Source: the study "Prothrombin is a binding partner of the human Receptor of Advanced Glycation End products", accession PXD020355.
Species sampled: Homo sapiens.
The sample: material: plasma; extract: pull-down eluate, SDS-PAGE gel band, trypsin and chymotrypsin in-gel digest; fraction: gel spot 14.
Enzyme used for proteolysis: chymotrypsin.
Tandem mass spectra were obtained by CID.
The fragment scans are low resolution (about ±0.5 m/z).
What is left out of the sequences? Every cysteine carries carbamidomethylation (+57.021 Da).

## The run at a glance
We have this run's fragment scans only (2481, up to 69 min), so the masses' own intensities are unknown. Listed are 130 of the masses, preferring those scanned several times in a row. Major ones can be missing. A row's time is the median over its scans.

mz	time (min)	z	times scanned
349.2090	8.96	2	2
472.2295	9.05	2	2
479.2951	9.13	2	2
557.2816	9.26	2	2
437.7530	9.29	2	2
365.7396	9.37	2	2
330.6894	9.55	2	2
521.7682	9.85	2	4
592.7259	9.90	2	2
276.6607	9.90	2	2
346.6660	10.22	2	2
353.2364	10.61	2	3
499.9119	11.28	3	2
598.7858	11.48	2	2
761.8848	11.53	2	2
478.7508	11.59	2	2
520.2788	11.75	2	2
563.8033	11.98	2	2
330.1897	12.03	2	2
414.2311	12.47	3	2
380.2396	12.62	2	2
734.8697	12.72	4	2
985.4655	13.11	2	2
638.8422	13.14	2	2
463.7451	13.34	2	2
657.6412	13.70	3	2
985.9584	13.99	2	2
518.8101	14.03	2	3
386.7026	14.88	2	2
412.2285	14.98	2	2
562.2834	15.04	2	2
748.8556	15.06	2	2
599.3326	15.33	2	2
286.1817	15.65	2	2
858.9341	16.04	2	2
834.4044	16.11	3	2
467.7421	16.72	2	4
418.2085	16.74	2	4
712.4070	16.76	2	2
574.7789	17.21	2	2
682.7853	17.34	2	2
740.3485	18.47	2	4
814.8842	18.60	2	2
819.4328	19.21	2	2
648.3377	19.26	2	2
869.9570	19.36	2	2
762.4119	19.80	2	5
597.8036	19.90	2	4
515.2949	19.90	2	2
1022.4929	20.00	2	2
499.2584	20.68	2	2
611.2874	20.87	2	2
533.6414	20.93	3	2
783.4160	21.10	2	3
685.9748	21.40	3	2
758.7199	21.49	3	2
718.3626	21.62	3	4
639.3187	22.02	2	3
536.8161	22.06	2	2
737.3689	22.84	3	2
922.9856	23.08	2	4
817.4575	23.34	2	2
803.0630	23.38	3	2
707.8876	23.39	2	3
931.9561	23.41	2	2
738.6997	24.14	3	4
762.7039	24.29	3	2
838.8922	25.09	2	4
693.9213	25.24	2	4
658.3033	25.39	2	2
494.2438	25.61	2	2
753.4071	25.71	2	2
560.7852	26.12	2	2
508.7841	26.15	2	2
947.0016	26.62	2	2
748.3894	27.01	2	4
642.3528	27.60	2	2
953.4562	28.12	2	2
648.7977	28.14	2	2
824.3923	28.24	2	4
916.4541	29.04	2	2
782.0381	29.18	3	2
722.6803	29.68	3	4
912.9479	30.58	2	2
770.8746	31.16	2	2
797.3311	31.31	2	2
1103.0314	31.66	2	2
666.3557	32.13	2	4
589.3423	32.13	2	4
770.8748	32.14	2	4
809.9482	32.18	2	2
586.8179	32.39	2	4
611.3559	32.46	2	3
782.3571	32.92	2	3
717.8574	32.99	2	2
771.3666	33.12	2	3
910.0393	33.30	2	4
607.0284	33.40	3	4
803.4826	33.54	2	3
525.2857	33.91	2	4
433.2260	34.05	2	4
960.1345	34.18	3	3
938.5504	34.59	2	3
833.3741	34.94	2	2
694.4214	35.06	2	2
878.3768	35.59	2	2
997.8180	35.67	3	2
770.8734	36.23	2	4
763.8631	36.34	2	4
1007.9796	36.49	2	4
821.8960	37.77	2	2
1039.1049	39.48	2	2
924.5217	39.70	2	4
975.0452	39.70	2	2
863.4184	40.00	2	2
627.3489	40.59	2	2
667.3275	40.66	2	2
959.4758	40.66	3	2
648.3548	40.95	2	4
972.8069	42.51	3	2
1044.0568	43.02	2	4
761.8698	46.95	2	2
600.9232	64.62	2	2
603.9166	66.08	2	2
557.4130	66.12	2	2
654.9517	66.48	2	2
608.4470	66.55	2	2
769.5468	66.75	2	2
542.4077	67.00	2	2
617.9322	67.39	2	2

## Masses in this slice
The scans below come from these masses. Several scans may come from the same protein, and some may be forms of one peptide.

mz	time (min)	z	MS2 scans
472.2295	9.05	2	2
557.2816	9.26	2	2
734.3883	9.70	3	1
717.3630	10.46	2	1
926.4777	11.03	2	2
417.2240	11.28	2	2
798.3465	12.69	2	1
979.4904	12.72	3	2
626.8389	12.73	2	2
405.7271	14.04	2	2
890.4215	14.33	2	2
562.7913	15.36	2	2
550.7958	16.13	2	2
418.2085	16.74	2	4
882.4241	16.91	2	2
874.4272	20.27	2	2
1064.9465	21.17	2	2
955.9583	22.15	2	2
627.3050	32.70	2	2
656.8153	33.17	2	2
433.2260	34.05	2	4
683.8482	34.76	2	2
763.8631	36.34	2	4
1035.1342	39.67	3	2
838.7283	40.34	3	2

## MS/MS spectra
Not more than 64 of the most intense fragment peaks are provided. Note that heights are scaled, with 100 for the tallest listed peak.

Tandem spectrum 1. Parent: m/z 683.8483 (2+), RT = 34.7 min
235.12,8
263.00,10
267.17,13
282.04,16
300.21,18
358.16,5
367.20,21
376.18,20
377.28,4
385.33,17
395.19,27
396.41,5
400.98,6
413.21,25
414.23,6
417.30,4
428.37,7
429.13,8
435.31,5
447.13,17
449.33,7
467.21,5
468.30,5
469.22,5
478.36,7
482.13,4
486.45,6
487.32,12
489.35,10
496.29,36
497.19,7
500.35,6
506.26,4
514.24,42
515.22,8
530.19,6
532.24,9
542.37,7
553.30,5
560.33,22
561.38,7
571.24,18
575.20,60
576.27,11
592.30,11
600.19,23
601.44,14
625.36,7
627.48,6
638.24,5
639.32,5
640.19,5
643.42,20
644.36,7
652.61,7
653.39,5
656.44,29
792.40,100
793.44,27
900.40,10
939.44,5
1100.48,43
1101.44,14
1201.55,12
Matched peaks: y2 +TF (267.17), y4 +SI (467.21), y7 +LPD (792.40), y8 +F (939.44), b5 (575.20), b8 +LPD (900.40), b10 +SI (1100.48), b11 +T (1201.55), b5 iso1 (576.27), y7 iso1 (793.44), b10 iso1 (1101.44)
Proposed sequence: LAQDFLPDSITF (more likely than not, 80%)
Protein: Immunoglobulin heavy constant mu (IGHM, P01871) (or a close relative), if the peptide is right

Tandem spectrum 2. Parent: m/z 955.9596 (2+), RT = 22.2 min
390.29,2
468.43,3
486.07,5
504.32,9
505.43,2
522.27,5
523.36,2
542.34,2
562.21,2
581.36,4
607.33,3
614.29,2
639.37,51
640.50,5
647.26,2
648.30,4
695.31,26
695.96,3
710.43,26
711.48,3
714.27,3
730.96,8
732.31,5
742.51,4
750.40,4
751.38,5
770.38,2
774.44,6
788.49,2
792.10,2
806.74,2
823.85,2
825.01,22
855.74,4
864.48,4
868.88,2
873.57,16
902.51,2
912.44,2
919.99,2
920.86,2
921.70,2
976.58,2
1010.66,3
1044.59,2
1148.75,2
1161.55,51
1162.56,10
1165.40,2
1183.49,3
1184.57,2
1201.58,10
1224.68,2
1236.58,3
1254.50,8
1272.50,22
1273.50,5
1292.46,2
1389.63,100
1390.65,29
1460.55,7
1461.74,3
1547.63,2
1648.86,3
Matched peaks: y4 (542.34), y5 +P (639.37), y6 +A (710.43), y8^2+ +PQ (468.43), y10 +PE (1161.55), y10^2+ (581.36), y11 +M (1292.46), y12 +P (1389.63), y12^2+ (695.31), y13 +A (1460.55), y13^2+ (730.96), y14 +S (1547.63), y14^2+ (774.44), y15 +T (1648.86), y15^2+ (825.01), b5 (522.27), b7 +PM (750.40), b11 (1201.58), b12 +A (1272.50), b16^2+ (873.57), b5-H2O (504.32), b7-H2O (732.31), b11-H2O (1183.49), b12-H2O (1254.50), b5-H2O iso1 (505.43), b5 iso1 (523.36), y5 iso1 (640.50), y6 iso1 (711.48), y10 iso1 (1162.56), b12 iso1 (1273.50), y12 iso1 (1390.65), y13 iso1 (1461.74)
Proposed sequence: YVTSAPMPEPQAPGRYF (almost certain, 99%)
Protein: Immunoglobulin heavy constant mu (IGHM, P01871) (or a close relative)

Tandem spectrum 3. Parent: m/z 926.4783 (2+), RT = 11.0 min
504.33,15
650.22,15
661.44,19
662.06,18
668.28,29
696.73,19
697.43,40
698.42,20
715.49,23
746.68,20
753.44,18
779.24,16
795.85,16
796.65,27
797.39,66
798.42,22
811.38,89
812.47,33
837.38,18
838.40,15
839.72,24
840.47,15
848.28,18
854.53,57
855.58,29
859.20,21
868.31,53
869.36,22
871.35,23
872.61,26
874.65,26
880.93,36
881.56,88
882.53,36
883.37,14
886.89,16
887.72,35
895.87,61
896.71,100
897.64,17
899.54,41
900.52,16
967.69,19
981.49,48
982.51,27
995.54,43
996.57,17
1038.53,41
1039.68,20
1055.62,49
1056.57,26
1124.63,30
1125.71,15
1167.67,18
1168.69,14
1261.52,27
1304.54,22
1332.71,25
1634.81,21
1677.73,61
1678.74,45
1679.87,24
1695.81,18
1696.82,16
Matched peaks: y4 (504.33), y7 +PNR (871.35), y9 +AL (1055.62), y11^2+ +HE (661.44), y13^2+ +VA (746.68), y14^2+ +V (795.85), b6 (668.28), b7 +E (797.39), b8 +A (868.31), b9 +L (981.49), b15 (1677.73), y9-NH3 (1038.53), b6-H2O (650.22), b7-H2O (779.24), b7 iso1 (798.42), b8 iso1 (869.36), b9 iso1 (982.51), y9-NH3 iso1 (1039.68), y9 iso1 (1056.57), b15 iso1 (1678.74)
Proposed sequence: TCVVAHEALPNRVTER (almost certain, 99%)
Protein: Immunoglobulin heavy constant mu (IGHM, P01871) (or a close relative)

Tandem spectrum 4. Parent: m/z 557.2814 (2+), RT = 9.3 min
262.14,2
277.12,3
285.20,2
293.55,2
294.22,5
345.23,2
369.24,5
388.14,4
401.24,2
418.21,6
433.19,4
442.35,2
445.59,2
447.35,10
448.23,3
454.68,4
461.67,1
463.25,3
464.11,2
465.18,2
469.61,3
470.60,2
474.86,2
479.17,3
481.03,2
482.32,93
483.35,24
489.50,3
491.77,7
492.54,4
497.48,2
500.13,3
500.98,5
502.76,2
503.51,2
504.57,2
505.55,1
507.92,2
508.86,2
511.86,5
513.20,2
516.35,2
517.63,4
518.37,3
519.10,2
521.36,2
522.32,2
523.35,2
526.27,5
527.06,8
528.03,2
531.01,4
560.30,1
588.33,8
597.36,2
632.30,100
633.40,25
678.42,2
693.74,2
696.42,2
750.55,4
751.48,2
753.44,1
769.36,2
Matched peaks: y3 +RGL (345.23), y4 +H (482.32), b3 +TCR (418.21), b5 +VD (632.30), y6-H2O (678.42), y4 iso1 (483.35), b5 iso1 (633.40)
Proposed sequence: TCRVDHRGL (highly likely, 90%); alternatively TCRVDHRGI (less likely, 5%)
These differ only by I and L, which have the same mass.
Protein: Immunoglobulin heavy constant mu (IGHM, P01871) (or a close relative)

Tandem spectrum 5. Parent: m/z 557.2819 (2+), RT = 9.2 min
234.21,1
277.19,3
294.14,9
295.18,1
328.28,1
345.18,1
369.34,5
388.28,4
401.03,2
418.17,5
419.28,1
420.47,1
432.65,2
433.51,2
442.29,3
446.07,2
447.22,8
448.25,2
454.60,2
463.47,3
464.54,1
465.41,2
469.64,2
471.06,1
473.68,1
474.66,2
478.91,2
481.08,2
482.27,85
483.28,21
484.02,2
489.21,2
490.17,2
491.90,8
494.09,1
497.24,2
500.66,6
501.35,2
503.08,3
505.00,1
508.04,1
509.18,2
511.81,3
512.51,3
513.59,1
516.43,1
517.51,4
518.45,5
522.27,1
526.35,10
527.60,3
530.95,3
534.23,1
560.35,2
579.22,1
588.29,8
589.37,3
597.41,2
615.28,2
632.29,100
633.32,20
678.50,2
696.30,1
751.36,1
Same precursor as scan 4 and at about the same time. The peaks in common include that scan's b3, b5 and y4.
Matched peaks: y4 (482.27), y5 +D (597.41), b3 +TCR (418.17), b5 +VD (632.29), b8^2+ +HRG (491.90), b3 iso1 (419.28), y4 iso1 (483.28), b5 iso1 (633.32)
Proposed sequence: TCRVDHRGL (highly likely, 90%); alternatively TCRVDHRGI (less likely, 5%)
These differ only by I and L, which have the same mass.
Protein: Immunoglobulin heavy constant mu (IGHM, P01871) (or a close relative)

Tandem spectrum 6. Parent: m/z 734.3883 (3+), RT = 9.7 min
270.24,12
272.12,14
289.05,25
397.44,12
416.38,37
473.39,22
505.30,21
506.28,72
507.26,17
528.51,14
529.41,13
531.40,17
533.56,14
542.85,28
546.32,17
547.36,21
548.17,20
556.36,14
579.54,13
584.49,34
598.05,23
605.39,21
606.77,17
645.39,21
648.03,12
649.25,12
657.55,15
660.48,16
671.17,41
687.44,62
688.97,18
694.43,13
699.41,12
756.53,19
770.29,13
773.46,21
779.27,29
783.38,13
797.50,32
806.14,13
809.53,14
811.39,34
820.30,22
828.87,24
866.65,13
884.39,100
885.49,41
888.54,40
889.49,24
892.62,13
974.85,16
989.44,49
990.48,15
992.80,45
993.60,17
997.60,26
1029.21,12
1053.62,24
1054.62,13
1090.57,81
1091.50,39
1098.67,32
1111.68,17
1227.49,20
Matched peaks: y5 (546.32), y6 +V (645.39), y7 +Q (773.46), y8 +D (888.54), y9 +T (989.44), y10 +T (1090.57), y16^2+ (809.53), b2 +LR (270.24), b5 +EGK (584.49), b7 +QV (811.39), b11 (1111.68), b12^2+ +T (606.77), b13^2+ +T (657.55), b15^2+ +DQ (779.27), b16^2+ +V (828.87), b17^2+ +Q (892.62), b19^2+ +AE (992.80), b6-H2O (694.43), b12-H2O^2+ (598.05), b11^2+ or a5 (556.36), y8 iso1 (889.49), y9 iso1 (990.48), y10 iso1 (1091.50)
Proposed sequence: LREGKQVGSGVTTDQVQAEAK (almost certain, 99%)
Protein: Immunoglobulin heavy constant mu (IGHM, P01871) (or a close relative)

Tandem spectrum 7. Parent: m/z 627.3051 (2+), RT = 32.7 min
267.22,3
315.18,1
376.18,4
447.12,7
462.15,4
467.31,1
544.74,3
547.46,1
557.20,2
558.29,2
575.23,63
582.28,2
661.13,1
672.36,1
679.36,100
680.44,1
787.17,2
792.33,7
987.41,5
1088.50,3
Matched peaks: y2 +TF (267.22), y4 +SI (467.31), y6 +PD (679.36), y7 +L (792.33), b3 +AQD (315.18), b4 +F (462.15), b5 +L (575.23), b6 +P (672.36), b7 +D (787.17), b9 +SI (987.41), b10 +T (1088.50), b5-H2O (557.20), y6 iso1 (680.44)
Proposed sequence: AQDFLPDSITF (almost certain, 99%)
Protein: Immunoglobulin heavy constant mu (IGHM, P01871) (or a close relative)

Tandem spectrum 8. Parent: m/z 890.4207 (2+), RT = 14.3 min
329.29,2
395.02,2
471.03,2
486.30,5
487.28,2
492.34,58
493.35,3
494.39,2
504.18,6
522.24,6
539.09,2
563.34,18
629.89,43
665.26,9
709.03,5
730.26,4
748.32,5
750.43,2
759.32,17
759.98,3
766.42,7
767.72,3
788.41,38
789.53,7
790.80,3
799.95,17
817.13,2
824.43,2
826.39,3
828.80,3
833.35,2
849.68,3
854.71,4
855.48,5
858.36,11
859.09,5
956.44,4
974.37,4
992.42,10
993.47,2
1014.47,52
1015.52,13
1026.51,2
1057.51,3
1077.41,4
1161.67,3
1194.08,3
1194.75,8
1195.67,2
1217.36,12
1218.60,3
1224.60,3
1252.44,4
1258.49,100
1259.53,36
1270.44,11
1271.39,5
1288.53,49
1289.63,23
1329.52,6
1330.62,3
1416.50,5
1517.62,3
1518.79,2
Against scan 2, this peptide measures about 131.08 Da lighter. Shared peaks include scan 2's b5. Shifted by that mass, divided by the ion's charge: scan 2's y11 to 1161.67 (y10 here), y12 to 1258.49 (y11 here), y12^2+ to 629.89 (y11^2+ here), y13 to 1329.52 (y12 here), y13^2+ to 665.26 (y12^2+ here).
Matched peaks: y3 +GRY (395.02), y4 +P (492.34), y5 +A (563.34), y7 +PQ (788.41), y9 +PE (1014.47), y10 +M(ox) (1161.67), y11 +P (1258.49), y11^2+ (629.89), y12 +A (1329.52), y12^2+ (665.26), y13 +S (1416.50), y13^2+ (709.03), y14 +T (1517.62), y14^2+ (759.32), b5 (522.24), b7 +PM(ox) (766.42), b9 +PE (992.42), b11 +PQ (1217.36), b12 +A (1288.53), b5-H2O (504.18), b7-H2O (748.32), b9-H2O (974.37), b12-H2O (1270.44), b15^2+ or y15-H2O^2+ (799.95), y4 iso1 (493.35), y7 iso1 (789.53), b9 iso1 (993.47), y9 iso1 (1015.52), y11 iso1 (1259.53), b12-H2O iso1 (1271.39), b12 iso1 (1289.63), y12 iso1 (1330.62), y14 iso1 (1518.79)
Proposed sequence: YVTSAPM(ox)PEPQAPGRY (almost certain, 99%)
Protein: Immunoglobulin heavy constant mu (IGHM, P01871) (or a close relative)

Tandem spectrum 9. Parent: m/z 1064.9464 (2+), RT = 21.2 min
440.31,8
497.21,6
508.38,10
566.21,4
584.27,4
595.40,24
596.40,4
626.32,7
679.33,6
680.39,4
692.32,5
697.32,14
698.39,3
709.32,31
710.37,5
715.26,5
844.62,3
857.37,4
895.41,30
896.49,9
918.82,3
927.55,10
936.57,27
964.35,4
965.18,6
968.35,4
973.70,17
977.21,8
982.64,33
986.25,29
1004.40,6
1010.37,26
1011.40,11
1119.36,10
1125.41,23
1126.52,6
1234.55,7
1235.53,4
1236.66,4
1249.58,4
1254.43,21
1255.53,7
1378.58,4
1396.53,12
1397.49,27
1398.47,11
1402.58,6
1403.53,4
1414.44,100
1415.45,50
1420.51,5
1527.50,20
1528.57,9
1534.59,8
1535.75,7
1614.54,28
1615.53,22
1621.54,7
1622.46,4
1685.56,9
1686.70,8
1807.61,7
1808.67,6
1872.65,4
Matched peaks: y4 (508.38), y5 +S (595.40), y6 +N (709.32), y7 +W (895.41), y8 +D (1010.37), y9 +D (1125.41), y10 +E (1254.43), y11 +C (1414.44), y12 +I (1527.50), y13 +S (1614.54), y14 +A (1685.56), y16^2+ +GE (936.57), b8 (715.26), b10 +CE (1004.40), b11 +D (1119.36), b12 +D (1234.55), b13 +W (1420.51), b14 +N (1534.59), b15 +S (1621.54), b17 +GE (1807.61), b18^2+ +R (982.64), y6-NH3 (692.32), y11-H2O (1396.53), y11-NH3 (1397.49), y16-H2O^2+ (927.55), b6-H2O (497.21), b7-H2O (584.27), b8-H2O (697.32), b9-H2O (857.37), b13-H2O (1402.58), b10-H2O or y17^2+ (986.25), y5 iso1 (596.40), b8-H2O iso1 (698.39), y6 iso1 (710.37), y7 iso1 (896.49), y8 iso1 (1011.40), y9 iso1 (1126.52), b12 iso1 (1235.53), y10 iso1 (1255.53), y11-NH3 iso1 (1398.47), b13-H2O iso1 (1403.53), y11 iso1 (1415.45), y12 iso1 (1528.57), b14 iso1 (1535.75), y13 iso1 (1615.53), b15 iso1 (1622.46), y14 iso1 (1686.70), b17 iso1 (1808.67)
Proposed sequence: SAVGEASICEDDWNSGERF (almost certain, 99%)
Protein: Immunoglobulin heavy constant mu (IGHM, P01871)

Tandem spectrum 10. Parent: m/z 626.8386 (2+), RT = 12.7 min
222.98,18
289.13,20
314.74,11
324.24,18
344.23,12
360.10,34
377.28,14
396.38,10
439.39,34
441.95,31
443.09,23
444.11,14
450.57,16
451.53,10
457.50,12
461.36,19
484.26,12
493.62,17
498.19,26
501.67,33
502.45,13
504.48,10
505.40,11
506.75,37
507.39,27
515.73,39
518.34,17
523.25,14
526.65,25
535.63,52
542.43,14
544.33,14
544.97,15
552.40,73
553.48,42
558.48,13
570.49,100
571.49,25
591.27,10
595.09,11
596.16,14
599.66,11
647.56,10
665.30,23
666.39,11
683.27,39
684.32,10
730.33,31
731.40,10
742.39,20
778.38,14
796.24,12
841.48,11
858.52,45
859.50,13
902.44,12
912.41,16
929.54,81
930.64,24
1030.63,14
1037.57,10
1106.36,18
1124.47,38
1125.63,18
Matched peaks: y2 +GF (222.98), y3 +T (324.24), y5 +QA (523.25), y6 +C (683.27), y7 +I (796.24), y9 +KL (1037.57), y10 +S (1124.47), b3 +KSK (344.23), b4 +L (457.50), b5 +I (570.49), b6 +C (730.33), b7 +Q (858.52), b8 +A (929.54), b9 +T (1030.63), b9^2+ (515.73), y4-H2O (377.28), y6-H2O (665.30), y7-H2O (778.38), b4-H2O (439.39), b5-H2O (552.40), b7-NH3 (841.48), b8-NH3 (912.41), b5 iso1 (571.49), y6-H2O iso1 (666.39), y6 iso1 (684.32), b6 iso1 (731.40), b7 iso1 (859.50), b8 iso1 (930.64), y10 iso1 (1125.63)
Proposed sequence: KSKLICQATGF (almost certain, 99%)
Protein: Immunoglobulin heavy constant mu (IGHM, P01871) (or a close relative)

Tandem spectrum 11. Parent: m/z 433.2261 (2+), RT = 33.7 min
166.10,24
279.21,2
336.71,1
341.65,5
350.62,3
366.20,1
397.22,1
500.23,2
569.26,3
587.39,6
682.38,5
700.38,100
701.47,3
Matched peaks: y1 +F (166.10), y2 +I (279.21), y3 +S (366.20), b5 (500.23), b6 +S (587.39), b7 +I (700.38), b6-H2O (569.26), b7-H2O (682.38), b7 iso1 (701.47)
Proposed sequence: PPSFASIF (highly likely, 90%)
Protein: Immunoglobulin heavy constant mu (IGHM, P01871) (or a close relative)

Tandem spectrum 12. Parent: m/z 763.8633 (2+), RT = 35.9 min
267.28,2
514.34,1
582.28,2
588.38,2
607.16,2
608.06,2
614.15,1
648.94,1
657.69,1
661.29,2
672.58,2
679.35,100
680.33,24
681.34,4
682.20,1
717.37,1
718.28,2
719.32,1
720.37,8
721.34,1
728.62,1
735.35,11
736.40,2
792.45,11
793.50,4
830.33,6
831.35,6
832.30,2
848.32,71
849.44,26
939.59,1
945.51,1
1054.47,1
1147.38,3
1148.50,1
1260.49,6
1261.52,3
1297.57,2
Compared with scan 7, this peptide measures about 273.12 Da heavier. Shared peaks include that scan's y6 and y7. Shifted by that mass: scan 7's b4 to 735.35 (b6 here), b5 to 848.32 (b7 here), b6 to 945.51 (b8 here), b9 to 1260.49 (b11 here).
Matched peaks: y6 (679.35), y7 +L (792.45), b6 (735.35), b7 +L (848.32), b8 +P (945.51), b10 +DS (1147.38), b11 +I (1260.49), b6-NH3 (718.28), b7-H2O (830.33), y6 iso1 (680.33), b6-NH3 iso1 (719.32), b6 iso1 (736.40), y7 iso1 (793.50), b7 iso1 (849.44), b10 iso1 (1148.50), b11 iso1 (1261.52)
Proposed sequence: CLAQDFLPDSITF (almost certain, 99%)
Protein: Immunoglobulin heavy constant mu (IGHM, P01871) (or a close relative)

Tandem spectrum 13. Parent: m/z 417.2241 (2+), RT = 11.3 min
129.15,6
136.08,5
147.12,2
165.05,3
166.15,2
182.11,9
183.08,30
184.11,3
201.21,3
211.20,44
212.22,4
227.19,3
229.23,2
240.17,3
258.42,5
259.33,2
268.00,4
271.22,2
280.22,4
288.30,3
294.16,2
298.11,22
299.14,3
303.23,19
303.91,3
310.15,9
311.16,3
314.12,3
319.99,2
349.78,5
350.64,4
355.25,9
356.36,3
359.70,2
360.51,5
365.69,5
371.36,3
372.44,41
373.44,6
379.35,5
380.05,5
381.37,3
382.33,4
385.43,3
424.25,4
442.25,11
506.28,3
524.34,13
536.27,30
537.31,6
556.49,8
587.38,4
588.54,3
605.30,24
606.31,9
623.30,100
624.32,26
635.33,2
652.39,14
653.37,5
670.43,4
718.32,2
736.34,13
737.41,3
Matched peaks: y1 +Y (182.11), y2 +K (310.15), y4 +PE (536.27), y5 +S (623.30), y6 +L (736.34), b2 +PL (211.20), b3 +S (298.11), b5 +PE (524.34), b6 +K (652.39), y5-H2O (605.30), y5-H2O^2+ (303.23), b3-H2O (280.22), b5-H2O (506.28), b6-NH3 (635.33), a2 (183.08), imm Y (136.08), y4 iso1 (537.31), y5 iso1 (624.32), b6 iso1 (653.37), y6 iso1 (737.41)
Proposed sequence: PLSPEKY (almost certain, 99%)
Protein: Immunoglobulin heavy constant mu (IGHM, P01871) (or a close relative)

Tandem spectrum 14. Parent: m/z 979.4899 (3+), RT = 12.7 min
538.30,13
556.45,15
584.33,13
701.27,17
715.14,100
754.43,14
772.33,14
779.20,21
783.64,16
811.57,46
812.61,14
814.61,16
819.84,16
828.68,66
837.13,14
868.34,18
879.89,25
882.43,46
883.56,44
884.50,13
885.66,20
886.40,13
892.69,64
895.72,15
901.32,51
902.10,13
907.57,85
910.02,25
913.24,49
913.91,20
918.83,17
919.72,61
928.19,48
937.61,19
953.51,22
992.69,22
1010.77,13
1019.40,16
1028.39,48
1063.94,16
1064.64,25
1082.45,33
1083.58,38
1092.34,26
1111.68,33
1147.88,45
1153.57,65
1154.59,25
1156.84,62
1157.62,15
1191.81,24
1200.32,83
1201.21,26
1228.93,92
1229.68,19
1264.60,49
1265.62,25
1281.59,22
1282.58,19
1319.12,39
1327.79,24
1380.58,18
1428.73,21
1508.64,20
Relative to scan 6, this peptide measures about 735.30 Da heavier. Recurring here: scan 6's b5, b7, b11, b15^2+, b16^2+, b17^2+ and b19^2+. Moved by the same mass: scan 6's y5 to 1281.59 (y12 here), y6 to 1380.58 (y13 here), y7 to 1508.64 (y14 here).
Matched peaks: y5 (538.30), y7 +ES (754.43), y8 +K (882.43), y9 +A (953.51), y10 +E (1082.45), y11 +A (1153.57), y12 +Q (1281.59), y13 +V (1380.58), y14 +Q (1508.64), y17^2+ +TTD (913.91), y21^2+ (1063.94), b5 (584.33), b7 +QV (811.57), b11 (1111.68), b14 +TTD (1428.73), b14^2+ (715.14), b15^2+ +Q (779.20), b16^2+ +V (828.68), b17^2+ +Q (892.69), b18^2+ +A (928.19), b19^2+ +E (992.69), b20^2+ +A (1028.39), b21^2+ +K (1092.34), b22^2+ +E (1156.84), b23^2+ +S (1200.32), b24^2+ +G (1228.93), b26^2+ +PT (1327.79), y12-NH3 (1264.60), b9-H2O (937.61), b11^2+ or a5 (556.45), y11 iso1 (1154.59), y12-NH3 iso1 (1265.62), y12 iso1 (1282.58)
Proposed sequence: LREGKQVGSGVTTDQVQAEAKESGPTTY (almost certain, 99%)
Protein: Immunoglobulin heavy constant mu (IGHM, P01871) (or a close relative)

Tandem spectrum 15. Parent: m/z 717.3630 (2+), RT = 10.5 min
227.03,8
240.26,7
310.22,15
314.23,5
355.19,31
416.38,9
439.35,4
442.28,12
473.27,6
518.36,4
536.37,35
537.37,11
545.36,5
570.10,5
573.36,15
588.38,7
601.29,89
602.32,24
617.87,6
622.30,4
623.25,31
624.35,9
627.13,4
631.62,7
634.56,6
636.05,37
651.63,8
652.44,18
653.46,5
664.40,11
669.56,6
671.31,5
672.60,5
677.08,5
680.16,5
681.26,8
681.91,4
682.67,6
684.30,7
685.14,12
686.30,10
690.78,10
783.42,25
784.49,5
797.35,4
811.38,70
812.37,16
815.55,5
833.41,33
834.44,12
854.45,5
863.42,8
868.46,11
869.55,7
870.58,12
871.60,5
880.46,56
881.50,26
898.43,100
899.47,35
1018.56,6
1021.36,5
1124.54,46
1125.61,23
Relative to scan 13, the neutral mass is about 600.28 Da heavier. Recurring here: scan 13's y2, y4 and y5. Moved by the same mass: that scan's b2 to 811.38 (b7 here), b3 to 898.43 (b8 here), b5 to 1124.54 (b10 here).
Matched peaks: y2 +KY (310.22), y3 +E (439.35), y4 +P (536.37), y5 +S (623.25), y7 +PL (833.41), y9 +GQ (1018.56), b3 +MQR (416.38), b4 +G (473.27), b5 +Q (601.29), b7 +PL (811.38), b8 +S (898.43), b10 +PE (1124.54), y7-H2O (815.55), b6-NH3 (681.26), b8-H2O (880.46), a5 (573.36), a7 (783.42), y4 iso1 (537.37), b5 iso1 (602.32), y5 iso1 (624.35), b7 iso1 (812.37), y7 iso1 (834.44), b8-H2O iso1 (881.50), b8 iso1 (899.47), b10 iso1 (1125.61)
Proposed sequence: MQRGQPLSPEKY (almost certain, 99%)
Protein: Immunoglobulin heavy constant mu (IGHM, P01871)

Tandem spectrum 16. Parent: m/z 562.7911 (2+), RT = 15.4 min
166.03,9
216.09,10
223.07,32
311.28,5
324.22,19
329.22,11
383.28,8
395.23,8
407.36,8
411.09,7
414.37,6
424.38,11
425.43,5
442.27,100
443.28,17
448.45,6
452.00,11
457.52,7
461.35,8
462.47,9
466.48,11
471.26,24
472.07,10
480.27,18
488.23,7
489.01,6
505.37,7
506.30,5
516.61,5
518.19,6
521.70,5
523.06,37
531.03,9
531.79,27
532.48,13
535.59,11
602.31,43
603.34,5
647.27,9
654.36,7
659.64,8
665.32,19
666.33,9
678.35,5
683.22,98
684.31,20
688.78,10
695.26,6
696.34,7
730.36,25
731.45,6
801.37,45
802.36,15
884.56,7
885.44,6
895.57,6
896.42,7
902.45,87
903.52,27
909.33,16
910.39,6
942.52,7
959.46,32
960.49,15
Compared with scan 10, the neutral mass is about 128.10 Da lighter. The peaks in common include scan 10's y2, y3, y5 and y6. Shifted by that mass: that scan's b3 to 216.09 (b2 here), b4 to 329.22 (b3 here), b5 to 442.27 (b4 here), b6 to 602.31 (b5 here), b7 to 730.36 (b6 here).
Matched peaks: y1 +F (166.03), y2 +G (223.07), y3 +T (324.22), y4 +A (395.23), y5 +Q (523.06), y6 +C (683.22), y8 +LI (909.33), b2 +SK (216.09), b3 +L (329.22), b4 +I (442.27), b5 +C (602.31), b6 +Q (730.36), b7 +A (801.37), b8 +T (902.45), b9 +G (959.46), b9^2+ (480.27), b3-H2O (311.28), b4-H2O (424.38), b8-H2O (884.56), b9-NH3 (942.52), a4 (414.37), b4 iso1 (443.28), b5 iso1 (603.34), y6 iso1 (684.31), b6 iso1 (731.45), b7 iso1 (802.36), b8 iso1 (903.52), y8 iso1 (910.39), b9 iso1 (960.49)
Proposed sequence: SKLICQATGF (almost certain, 99%)
Protein: Immunoglobulin heavy constant mu (IGHM, P01871) (or a close relative)

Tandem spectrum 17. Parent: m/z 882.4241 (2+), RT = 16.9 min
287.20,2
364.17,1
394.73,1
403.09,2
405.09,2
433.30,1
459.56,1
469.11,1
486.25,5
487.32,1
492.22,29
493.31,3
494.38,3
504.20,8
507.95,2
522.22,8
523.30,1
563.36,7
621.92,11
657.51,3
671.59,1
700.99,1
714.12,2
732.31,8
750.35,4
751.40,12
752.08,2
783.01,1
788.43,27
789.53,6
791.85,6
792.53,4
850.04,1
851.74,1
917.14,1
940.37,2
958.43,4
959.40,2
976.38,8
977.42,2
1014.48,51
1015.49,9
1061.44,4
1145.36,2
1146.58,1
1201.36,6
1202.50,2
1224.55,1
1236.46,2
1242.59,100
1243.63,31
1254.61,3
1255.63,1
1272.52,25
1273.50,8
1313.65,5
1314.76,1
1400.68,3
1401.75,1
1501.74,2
Relative to scan 8, the neutral mass is about 15.99 Da lighter. Shared peaks include scan 8's b5, y4, y5, y7 and y9. Moved by the same mass, divided by the ion's charge: scan 8's b7 to 750.35, b9 to 976.38, b12 to 1272.52, y11 to 1242.59, y11^2+ to 621.92.
Matched peaks: y4 (492.22), y5 +A (563.36), y7 +PQ (788.43), y9 +PE (1014.48), y11 +PM (1242.59), y11^2+ (621.92), y12 +A (1313.65), y12^2+ (657.51), y13 +S (1400.68), y14^2+ +T (751.40), b3 +YVT (364.17), b5 +SA (522.22), b7 +PM (750.35), b9 +PE (976.38), b12 +PQA (1272.52), b5-H2O (504.20), b7-H2O (732.31), b9-H2O (958.43), b12-H2O (1254.61), y4 iso1 (493.31), b5 iso1 (523.30), y7 iso1 (789.53), b9-H2O iso1 (959.40), b9 iso1 (977.42), y9 iso1 (1015.49), y11 iso1 (1243.63), b12 iso1 (1273.50), y12 iso1 (1314.76), y13 iso1 (1401.75)
Proposed sequence: YVTSAPMPEPQAPGRY (almost certain, 99%)
Protein: Immunoglobulin heavy constant mu (IGHM, P01871) (or a close relative)

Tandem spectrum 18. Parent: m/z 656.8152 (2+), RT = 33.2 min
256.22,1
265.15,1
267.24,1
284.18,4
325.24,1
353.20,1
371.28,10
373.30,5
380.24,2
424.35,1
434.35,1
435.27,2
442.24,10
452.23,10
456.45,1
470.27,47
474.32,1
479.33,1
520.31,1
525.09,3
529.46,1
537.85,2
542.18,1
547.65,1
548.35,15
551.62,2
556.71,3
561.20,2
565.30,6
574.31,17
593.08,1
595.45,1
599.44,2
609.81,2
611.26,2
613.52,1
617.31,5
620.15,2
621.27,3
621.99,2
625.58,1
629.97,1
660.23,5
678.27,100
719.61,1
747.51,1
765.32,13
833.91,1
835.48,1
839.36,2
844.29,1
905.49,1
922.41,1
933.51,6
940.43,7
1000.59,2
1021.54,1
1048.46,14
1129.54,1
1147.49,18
Matched peaks: y5 (548.35), y8 +GFS (839.36), y9 +T (940.43), b3 +CLV (373.30), b6 +TGF (678.27), b7 +S (765.32), b9 +PA (933.51), b10 +D (1048.46), b11 +V (1147.49), y6-H2O (617.31), b6-H2O (660.23)
Proposed sequence: CLVTGFSPADVF (almost certain, 99%)
Protein: Immunoglobulin heavy constant mu (IGHM, P01871) (or a close relative)

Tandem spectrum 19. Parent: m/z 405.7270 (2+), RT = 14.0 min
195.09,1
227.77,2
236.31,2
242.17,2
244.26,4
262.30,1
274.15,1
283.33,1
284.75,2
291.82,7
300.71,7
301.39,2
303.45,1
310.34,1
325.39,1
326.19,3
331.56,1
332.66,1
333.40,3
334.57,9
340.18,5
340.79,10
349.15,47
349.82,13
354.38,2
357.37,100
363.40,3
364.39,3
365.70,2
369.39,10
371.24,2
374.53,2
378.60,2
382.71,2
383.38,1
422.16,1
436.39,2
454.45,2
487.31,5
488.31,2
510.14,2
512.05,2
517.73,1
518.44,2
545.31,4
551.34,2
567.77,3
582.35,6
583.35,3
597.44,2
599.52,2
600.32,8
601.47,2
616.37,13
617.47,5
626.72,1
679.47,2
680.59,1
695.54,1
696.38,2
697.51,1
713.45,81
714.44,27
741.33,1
Matched peaks: y4 (545.31), y5 +A (616.37), y6 +P (713.45), y6^2+ (357.37), b5 (551.34), y2-H2O (242.17), y6-NH3 (696.38), y5 iso1 (617.47), y6-NH3 iso1 (697.51), y6 iso1 (714.44)
Proposed sequence: PPAREQL (almost certain, 99%)
Protein: Immunoglobulin heavy constant mu (IGHM, P01871) (or a close relative)

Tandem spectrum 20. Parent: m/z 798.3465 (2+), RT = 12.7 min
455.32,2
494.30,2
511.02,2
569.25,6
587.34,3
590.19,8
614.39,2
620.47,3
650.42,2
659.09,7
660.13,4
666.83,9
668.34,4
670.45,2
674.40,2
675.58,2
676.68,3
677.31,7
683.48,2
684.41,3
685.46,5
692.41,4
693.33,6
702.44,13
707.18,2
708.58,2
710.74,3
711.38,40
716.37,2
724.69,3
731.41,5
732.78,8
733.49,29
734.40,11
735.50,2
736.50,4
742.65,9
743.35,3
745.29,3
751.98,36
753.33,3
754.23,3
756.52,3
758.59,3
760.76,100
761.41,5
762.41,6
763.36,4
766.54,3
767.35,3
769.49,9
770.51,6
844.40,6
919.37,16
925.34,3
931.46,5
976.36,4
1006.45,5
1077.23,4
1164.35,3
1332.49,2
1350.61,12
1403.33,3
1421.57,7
Matched peaks: y10 (919.37), y11 +S (1006.45), b5 (590.19), b6 +S (677.31), b9 +PSD (976.36), b11 +TS (1164.35), b13 +SV (1350.61), b14 +A (1421.57), b13-H2O (1332.49)
Proposed sequence: VSCENSPSDTSSVAVG (highly likely, 90%)
Protein: Immunoglobulin heavy constant mu (IGHM, P01871)

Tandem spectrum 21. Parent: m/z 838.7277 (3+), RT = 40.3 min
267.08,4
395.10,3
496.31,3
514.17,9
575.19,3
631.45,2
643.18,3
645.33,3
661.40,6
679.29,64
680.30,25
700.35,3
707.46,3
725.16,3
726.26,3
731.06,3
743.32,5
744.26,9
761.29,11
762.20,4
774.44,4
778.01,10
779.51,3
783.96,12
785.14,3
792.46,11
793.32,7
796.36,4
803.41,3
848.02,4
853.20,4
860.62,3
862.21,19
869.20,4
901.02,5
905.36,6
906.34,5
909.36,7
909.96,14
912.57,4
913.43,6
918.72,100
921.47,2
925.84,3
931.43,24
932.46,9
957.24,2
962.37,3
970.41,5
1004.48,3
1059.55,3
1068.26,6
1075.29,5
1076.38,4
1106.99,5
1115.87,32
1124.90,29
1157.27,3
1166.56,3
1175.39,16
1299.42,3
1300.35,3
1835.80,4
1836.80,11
Against scan 12, this peptide measures about 987.45 Da heavier. Recurring here: scan 12's y6 and y7. Moved by the same mass: that scan's b7 to 1835.80 (b18 here).
Matched peaks: y2 +TF (267.08), y6 (679.29), y7 +L (792.46), b6 (575.19), b8 +SV (761.29), b10 +AV (931.43), b13^2+ +GCL (631.45), b15^2+ +AQ (731.06), b17^2+ +DF (862.21), b18 +L (1835.80), b18^2+ (918.72), b21^2+ +PDS (1068.26), b22^2+ +I (1124.90), b23^2+ +T (1175.39), y6-H2O (661.40), y7-H2O (774.44), y8-H2O (921.47), b8-H2O (743.32), b8-NH3 (744.26), b10-H2O (913.43), b11-H2O (970.41), b16-H2O^2+ (779.51), b18-H2O^2+ (909.36), b22-H2O^2+ (1115.87), y6 iso1 (680.30), b8 iso1 (762.20), y7 iso1 (793.32), b10 iso1 (932.46)
Proposed sequence: SPSDTSSVAVGCLAQDFLPDSITF (highly likely, 90%)
Protein: Immunoglobulin heavy constant mu (IGHM, P01871)

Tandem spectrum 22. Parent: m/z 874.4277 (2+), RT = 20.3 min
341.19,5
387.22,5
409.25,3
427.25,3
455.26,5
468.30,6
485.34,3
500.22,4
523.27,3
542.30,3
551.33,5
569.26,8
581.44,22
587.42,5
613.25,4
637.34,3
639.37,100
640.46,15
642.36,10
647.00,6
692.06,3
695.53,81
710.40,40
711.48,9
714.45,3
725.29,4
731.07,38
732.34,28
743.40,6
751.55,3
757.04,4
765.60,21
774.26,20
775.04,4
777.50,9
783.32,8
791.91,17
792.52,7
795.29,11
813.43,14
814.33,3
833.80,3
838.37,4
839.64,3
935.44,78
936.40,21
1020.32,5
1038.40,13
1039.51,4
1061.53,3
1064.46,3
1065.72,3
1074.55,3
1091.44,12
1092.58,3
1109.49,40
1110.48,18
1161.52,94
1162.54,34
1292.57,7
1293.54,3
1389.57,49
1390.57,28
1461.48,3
Relative to scan 2, the neutral mass is about 163.06 Da lighter. Shared peaks include that scan's y6, y10, y10^2+, y11, y12, y12^2+, y13^2+ and y14^2+. Shifted by that mass, divided by the ion's charge: scan 2's b7 to 587.42 (b6 here), b11 to 1038.40 (b10 here), b12 to 1109.49 (b11 here), b16^2+ to 791.91 (b15^2+ here).
Matched peaks: y3 +RYF (485.34), y4 +G (542.30), y5 +P (639.37), y6 +A (710.40), y7 +Q (838.37), y8 +P (935.44), y9 +E (1064.46), y10 +P (1161.52), y10^2+ (581.44), y11 +M (1292.57), y11^2+ (647.00), y12 +P (1389.57), y12^2+ (695.53), y13^2+ +A (731.07), y14^2+ +S (774.26), b6 (587.42), b8 +PE (813.43), b10 +PQ (1038.40), b11 +A (1109.49), b15^2+ (791.91), y14-H2O^2+ (765.60), b4-H2O (341.19), b6-H2O (569.26), b8-H2O (795.29), b10-H2O (1020.32), b11-H2O (1091.44), y5 iso1 (640.46), y6 iso1 (711.48), b8 iso1 (814.33), y8 iso1 (936.40), b10 iso1 (1039.51), b11 iso1 (1110.48), y10 iso1 (1162.54), y11 iso1 (1293.54), y12 iso1 (1390.57)
Proposed sequence: VTSAPMPEPQAPGRYF (almost certain, 99%)
Protein: Immunoglobulin heavy constant mu (IGHM, P01871) (or a close relative)

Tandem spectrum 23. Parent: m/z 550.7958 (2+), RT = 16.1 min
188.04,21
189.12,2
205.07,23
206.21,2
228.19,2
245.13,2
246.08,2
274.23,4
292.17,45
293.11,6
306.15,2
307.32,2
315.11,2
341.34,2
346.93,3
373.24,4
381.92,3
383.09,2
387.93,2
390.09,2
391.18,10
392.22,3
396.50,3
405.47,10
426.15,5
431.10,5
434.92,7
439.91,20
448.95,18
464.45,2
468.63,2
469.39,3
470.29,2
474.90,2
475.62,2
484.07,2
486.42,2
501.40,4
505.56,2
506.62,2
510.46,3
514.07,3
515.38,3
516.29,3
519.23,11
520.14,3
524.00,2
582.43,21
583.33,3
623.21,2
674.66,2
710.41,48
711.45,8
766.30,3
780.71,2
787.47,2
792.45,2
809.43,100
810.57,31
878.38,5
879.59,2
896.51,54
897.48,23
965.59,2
Matched peaks: y1 +W (205.07), y2 +S (292.17), y3 +V (391.18), y4 +Q (519.23), b3 +SPR (341.34), b4 +Q (469.39), b5 +I (582.43), b6 +Q (710.41), b7 +V (809.43), b7^2+ (405.47), b8 +S (896.51), b8^2+ (448.95), y1-NH3 (188.04), y3-H2O (373.24), b7-NH3 (792.45), b8-H2O^2+ (439.91), y3 iso1 (392.22), y4 iso1 (520.14), b5 iso1 (583.33), b6 iso1 (711.45), b7 iso1 (810.57), b8 iso1 (897.48)
Proposed sequence: SPRQIQVSW (almost certain, 99%)
Protein: Immunoglobulin heavy constant mu (IGHM, P01871)

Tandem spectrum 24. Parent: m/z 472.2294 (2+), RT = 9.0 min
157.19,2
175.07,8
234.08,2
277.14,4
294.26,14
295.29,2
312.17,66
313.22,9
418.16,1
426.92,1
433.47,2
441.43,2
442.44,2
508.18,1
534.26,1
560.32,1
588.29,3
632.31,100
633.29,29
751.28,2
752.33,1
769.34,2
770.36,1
Against scan 4, this peptide measures about 170.10 Da lighter. The peaks in common include that scan's b3 and b5. Shifted by that mass: that scan's y3 to 175.07 (y1 here), y4 to 312.17 (y2 here).
Matched peaks: y1 +R (175.07), y2 +H (312.17), b3 +TCR (418.16), b5 +VD (632.31), b6 +H (769.34), y2-H2O (294.26), b6-H2O (751.28), a2 (234.08), b5 iso1 (633.29), b6 iso1 (770.36)
Proposed sequence: TCRVDHR (almost certain, 99%)
Protein: Immunoglobulin heavy constant mu (IGHM, P01871) (or a close relative)

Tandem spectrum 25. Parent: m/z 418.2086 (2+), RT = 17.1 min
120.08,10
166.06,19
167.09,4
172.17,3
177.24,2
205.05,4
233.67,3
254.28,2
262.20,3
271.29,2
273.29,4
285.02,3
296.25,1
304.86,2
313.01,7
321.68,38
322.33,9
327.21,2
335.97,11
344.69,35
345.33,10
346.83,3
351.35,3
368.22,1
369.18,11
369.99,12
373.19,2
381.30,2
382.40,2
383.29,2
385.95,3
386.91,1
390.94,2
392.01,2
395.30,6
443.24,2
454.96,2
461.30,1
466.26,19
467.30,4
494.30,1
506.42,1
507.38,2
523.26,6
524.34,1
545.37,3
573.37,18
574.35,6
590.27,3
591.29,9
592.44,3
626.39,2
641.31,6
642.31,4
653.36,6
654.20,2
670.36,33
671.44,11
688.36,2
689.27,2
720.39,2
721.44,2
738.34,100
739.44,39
Matched peaks: y1 +F (166.06), y2 +F (313.01), y5 +RDG (641.31), y6 +P (738.34), b3 +PPR (351.35), b4 +D (466.26), b5 +G (523.26), b6 +F (670.36), y6-H2O (720.39), b2-H2O (177.24), b6-NH3 (653.36), y6^2+ or y3 (369.99), imm F (120.08), b4 iso1 (467.30), b5 iso1 (524.34), b6-NH3 iso1 (654.20), b6 iso1 (671.44), y6 iso1 (739.44)
Proposed sequence: PPRDGFF (almost certain, 99%)
Protein: Immunoglobulin heavy constant mu (IGHM, P01871) (or a close relative)

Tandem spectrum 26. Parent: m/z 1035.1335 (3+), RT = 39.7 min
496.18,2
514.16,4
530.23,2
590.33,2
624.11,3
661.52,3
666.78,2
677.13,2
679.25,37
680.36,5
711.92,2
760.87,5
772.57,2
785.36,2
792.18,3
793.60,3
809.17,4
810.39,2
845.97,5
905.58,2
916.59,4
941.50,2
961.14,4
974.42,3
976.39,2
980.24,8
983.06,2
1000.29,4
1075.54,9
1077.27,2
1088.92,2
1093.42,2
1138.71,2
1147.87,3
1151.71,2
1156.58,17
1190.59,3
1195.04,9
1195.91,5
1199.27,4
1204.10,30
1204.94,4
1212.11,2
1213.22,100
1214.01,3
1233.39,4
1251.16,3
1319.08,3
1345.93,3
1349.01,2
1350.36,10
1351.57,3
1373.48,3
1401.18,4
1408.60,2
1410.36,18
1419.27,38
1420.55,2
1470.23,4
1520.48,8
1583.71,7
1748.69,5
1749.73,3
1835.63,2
Compared with scan 21, this peptide measures about 589.22 Da heavier. Shared peaks include scan 21's y6 and y7. Shifted by that mass, divided by the ion's charge: scan 21's b8 to 1350.36 (b13 here), b10 to 1520.48 (b15 here), b17^2+ to 1156.58 (b22^2+ here), b18^2+ to 1213.22 (b23^2+ here), b22^2+ to 1419.27 (b27^2+ here).
Matched peaks: y6 (679.25), y7 +L (792.18), y14 (1583.71), b6 (677.13), b10 (1077.27), b13 +SSV (1350.36), b15 +AV (1520.48), b15^2+ (760.87), b22^2+ (1156.58), b23^2+ +L (1213.22), b25^2+ +PD (1319.08), b27^2+ +SI (1419.27), b12-H2O (1233.39), b23-H2O^2+ (1204.10), b27-H2O^2+ (1410.36), y6 iso1 (680.36)
Proposed sequence: VSCENSPSDTSSVAVGCLAQDFLPDSITF (highly likely, 90%)
Protein: Immunoglobulin heavy constant mu (IGHM, P01871)

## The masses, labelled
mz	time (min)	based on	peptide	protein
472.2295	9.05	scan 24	TCRVDHR	IGHM (or a close relative)
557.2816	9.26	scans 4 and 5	TCRVDHRGL	IGHM (or a close relative)
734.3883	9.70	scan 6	LREGKQVGSGVTTDQVQAEAK	IGHM (or a close relative)
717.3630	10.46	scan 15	MQRGQPLSPEKY	IGHM
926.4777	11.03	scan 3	TCVVAHEALPNRVTER	IGHM (or a close relative)
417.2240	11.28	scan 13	PLSPEKY	IGHM (or a close relative)
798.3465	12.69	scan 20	VSCENSPSDTSSVAVG	IGHM
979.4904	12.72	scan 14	LREGKQVGSGVTTDQVQAEAKESGPTTY	IGHM (or a close relative)
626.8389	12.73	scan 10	KSKLICQATGF	IGHM (or a close relative)
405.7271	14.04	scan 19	PPAREQL	IGHM (or a close relative)
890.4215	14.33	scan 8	YVTSAPM(ox)PEPQAPGRY	IGHM (or a close relative)
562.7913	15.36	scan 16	SKLICQATGF	IGHM (or a close relative)
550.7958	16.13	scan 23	SPRQIQVSW	IGHM
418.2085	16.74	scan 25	PPRDGFF	IGHM (or a close relative)
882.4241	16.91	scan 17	YVTSAPMPEPQAPGRY	IGHM (or a close relative)
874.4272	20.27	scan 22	VTSAPMPEPQAPGRYF	IGHM (or a close relative)
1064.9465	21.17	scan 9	SAVGEASICEDDWNSGERF	IGHM
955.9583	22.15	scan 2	YVTSAPMPEPQAPGRYF	IGHM (or a close relative)
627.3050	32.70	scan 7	AQDFLPDSITF	IGHM (or a close relative)
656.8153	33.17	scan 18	CLVTGFSPADVF	IGHM (or a close relative)
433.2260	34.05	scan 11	PPSFASIF	IGHM (or a close relative)
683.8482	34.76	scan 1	LAQDFLPDSITF (uncertain)	IGHM (or a close relative), if the peptide is right
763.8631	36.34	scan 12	CLAQDFLPDSITF	IGHM (or a close relative)
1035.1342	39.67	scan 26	VSCENSPSDTSSVAVGCLAQDFLPDSITF	IGHM
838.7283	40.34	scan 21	SPSDTSSVAVGCLAQDFLPDSITF	IGHM

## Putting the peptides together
- Scans 2, 3, 4, 5, 6, 7, 8, 9, 10, 11, 12, 13, 14, 15, 16, 17, 18, 19, 20, 21, 22, 23, 24, 25 and 26: 23 peptides of Immunoglobulin heavy constant mu (IGHM, P01871). These scans cover residues 12-40, 118-124, 129-176, 196-204, 228-235, 283-301, 335-341, 351-362, 366-393 and 412-427 of its 474 residues. 17 of the peptides could also come from a close relative. Scan 1 may belong here too.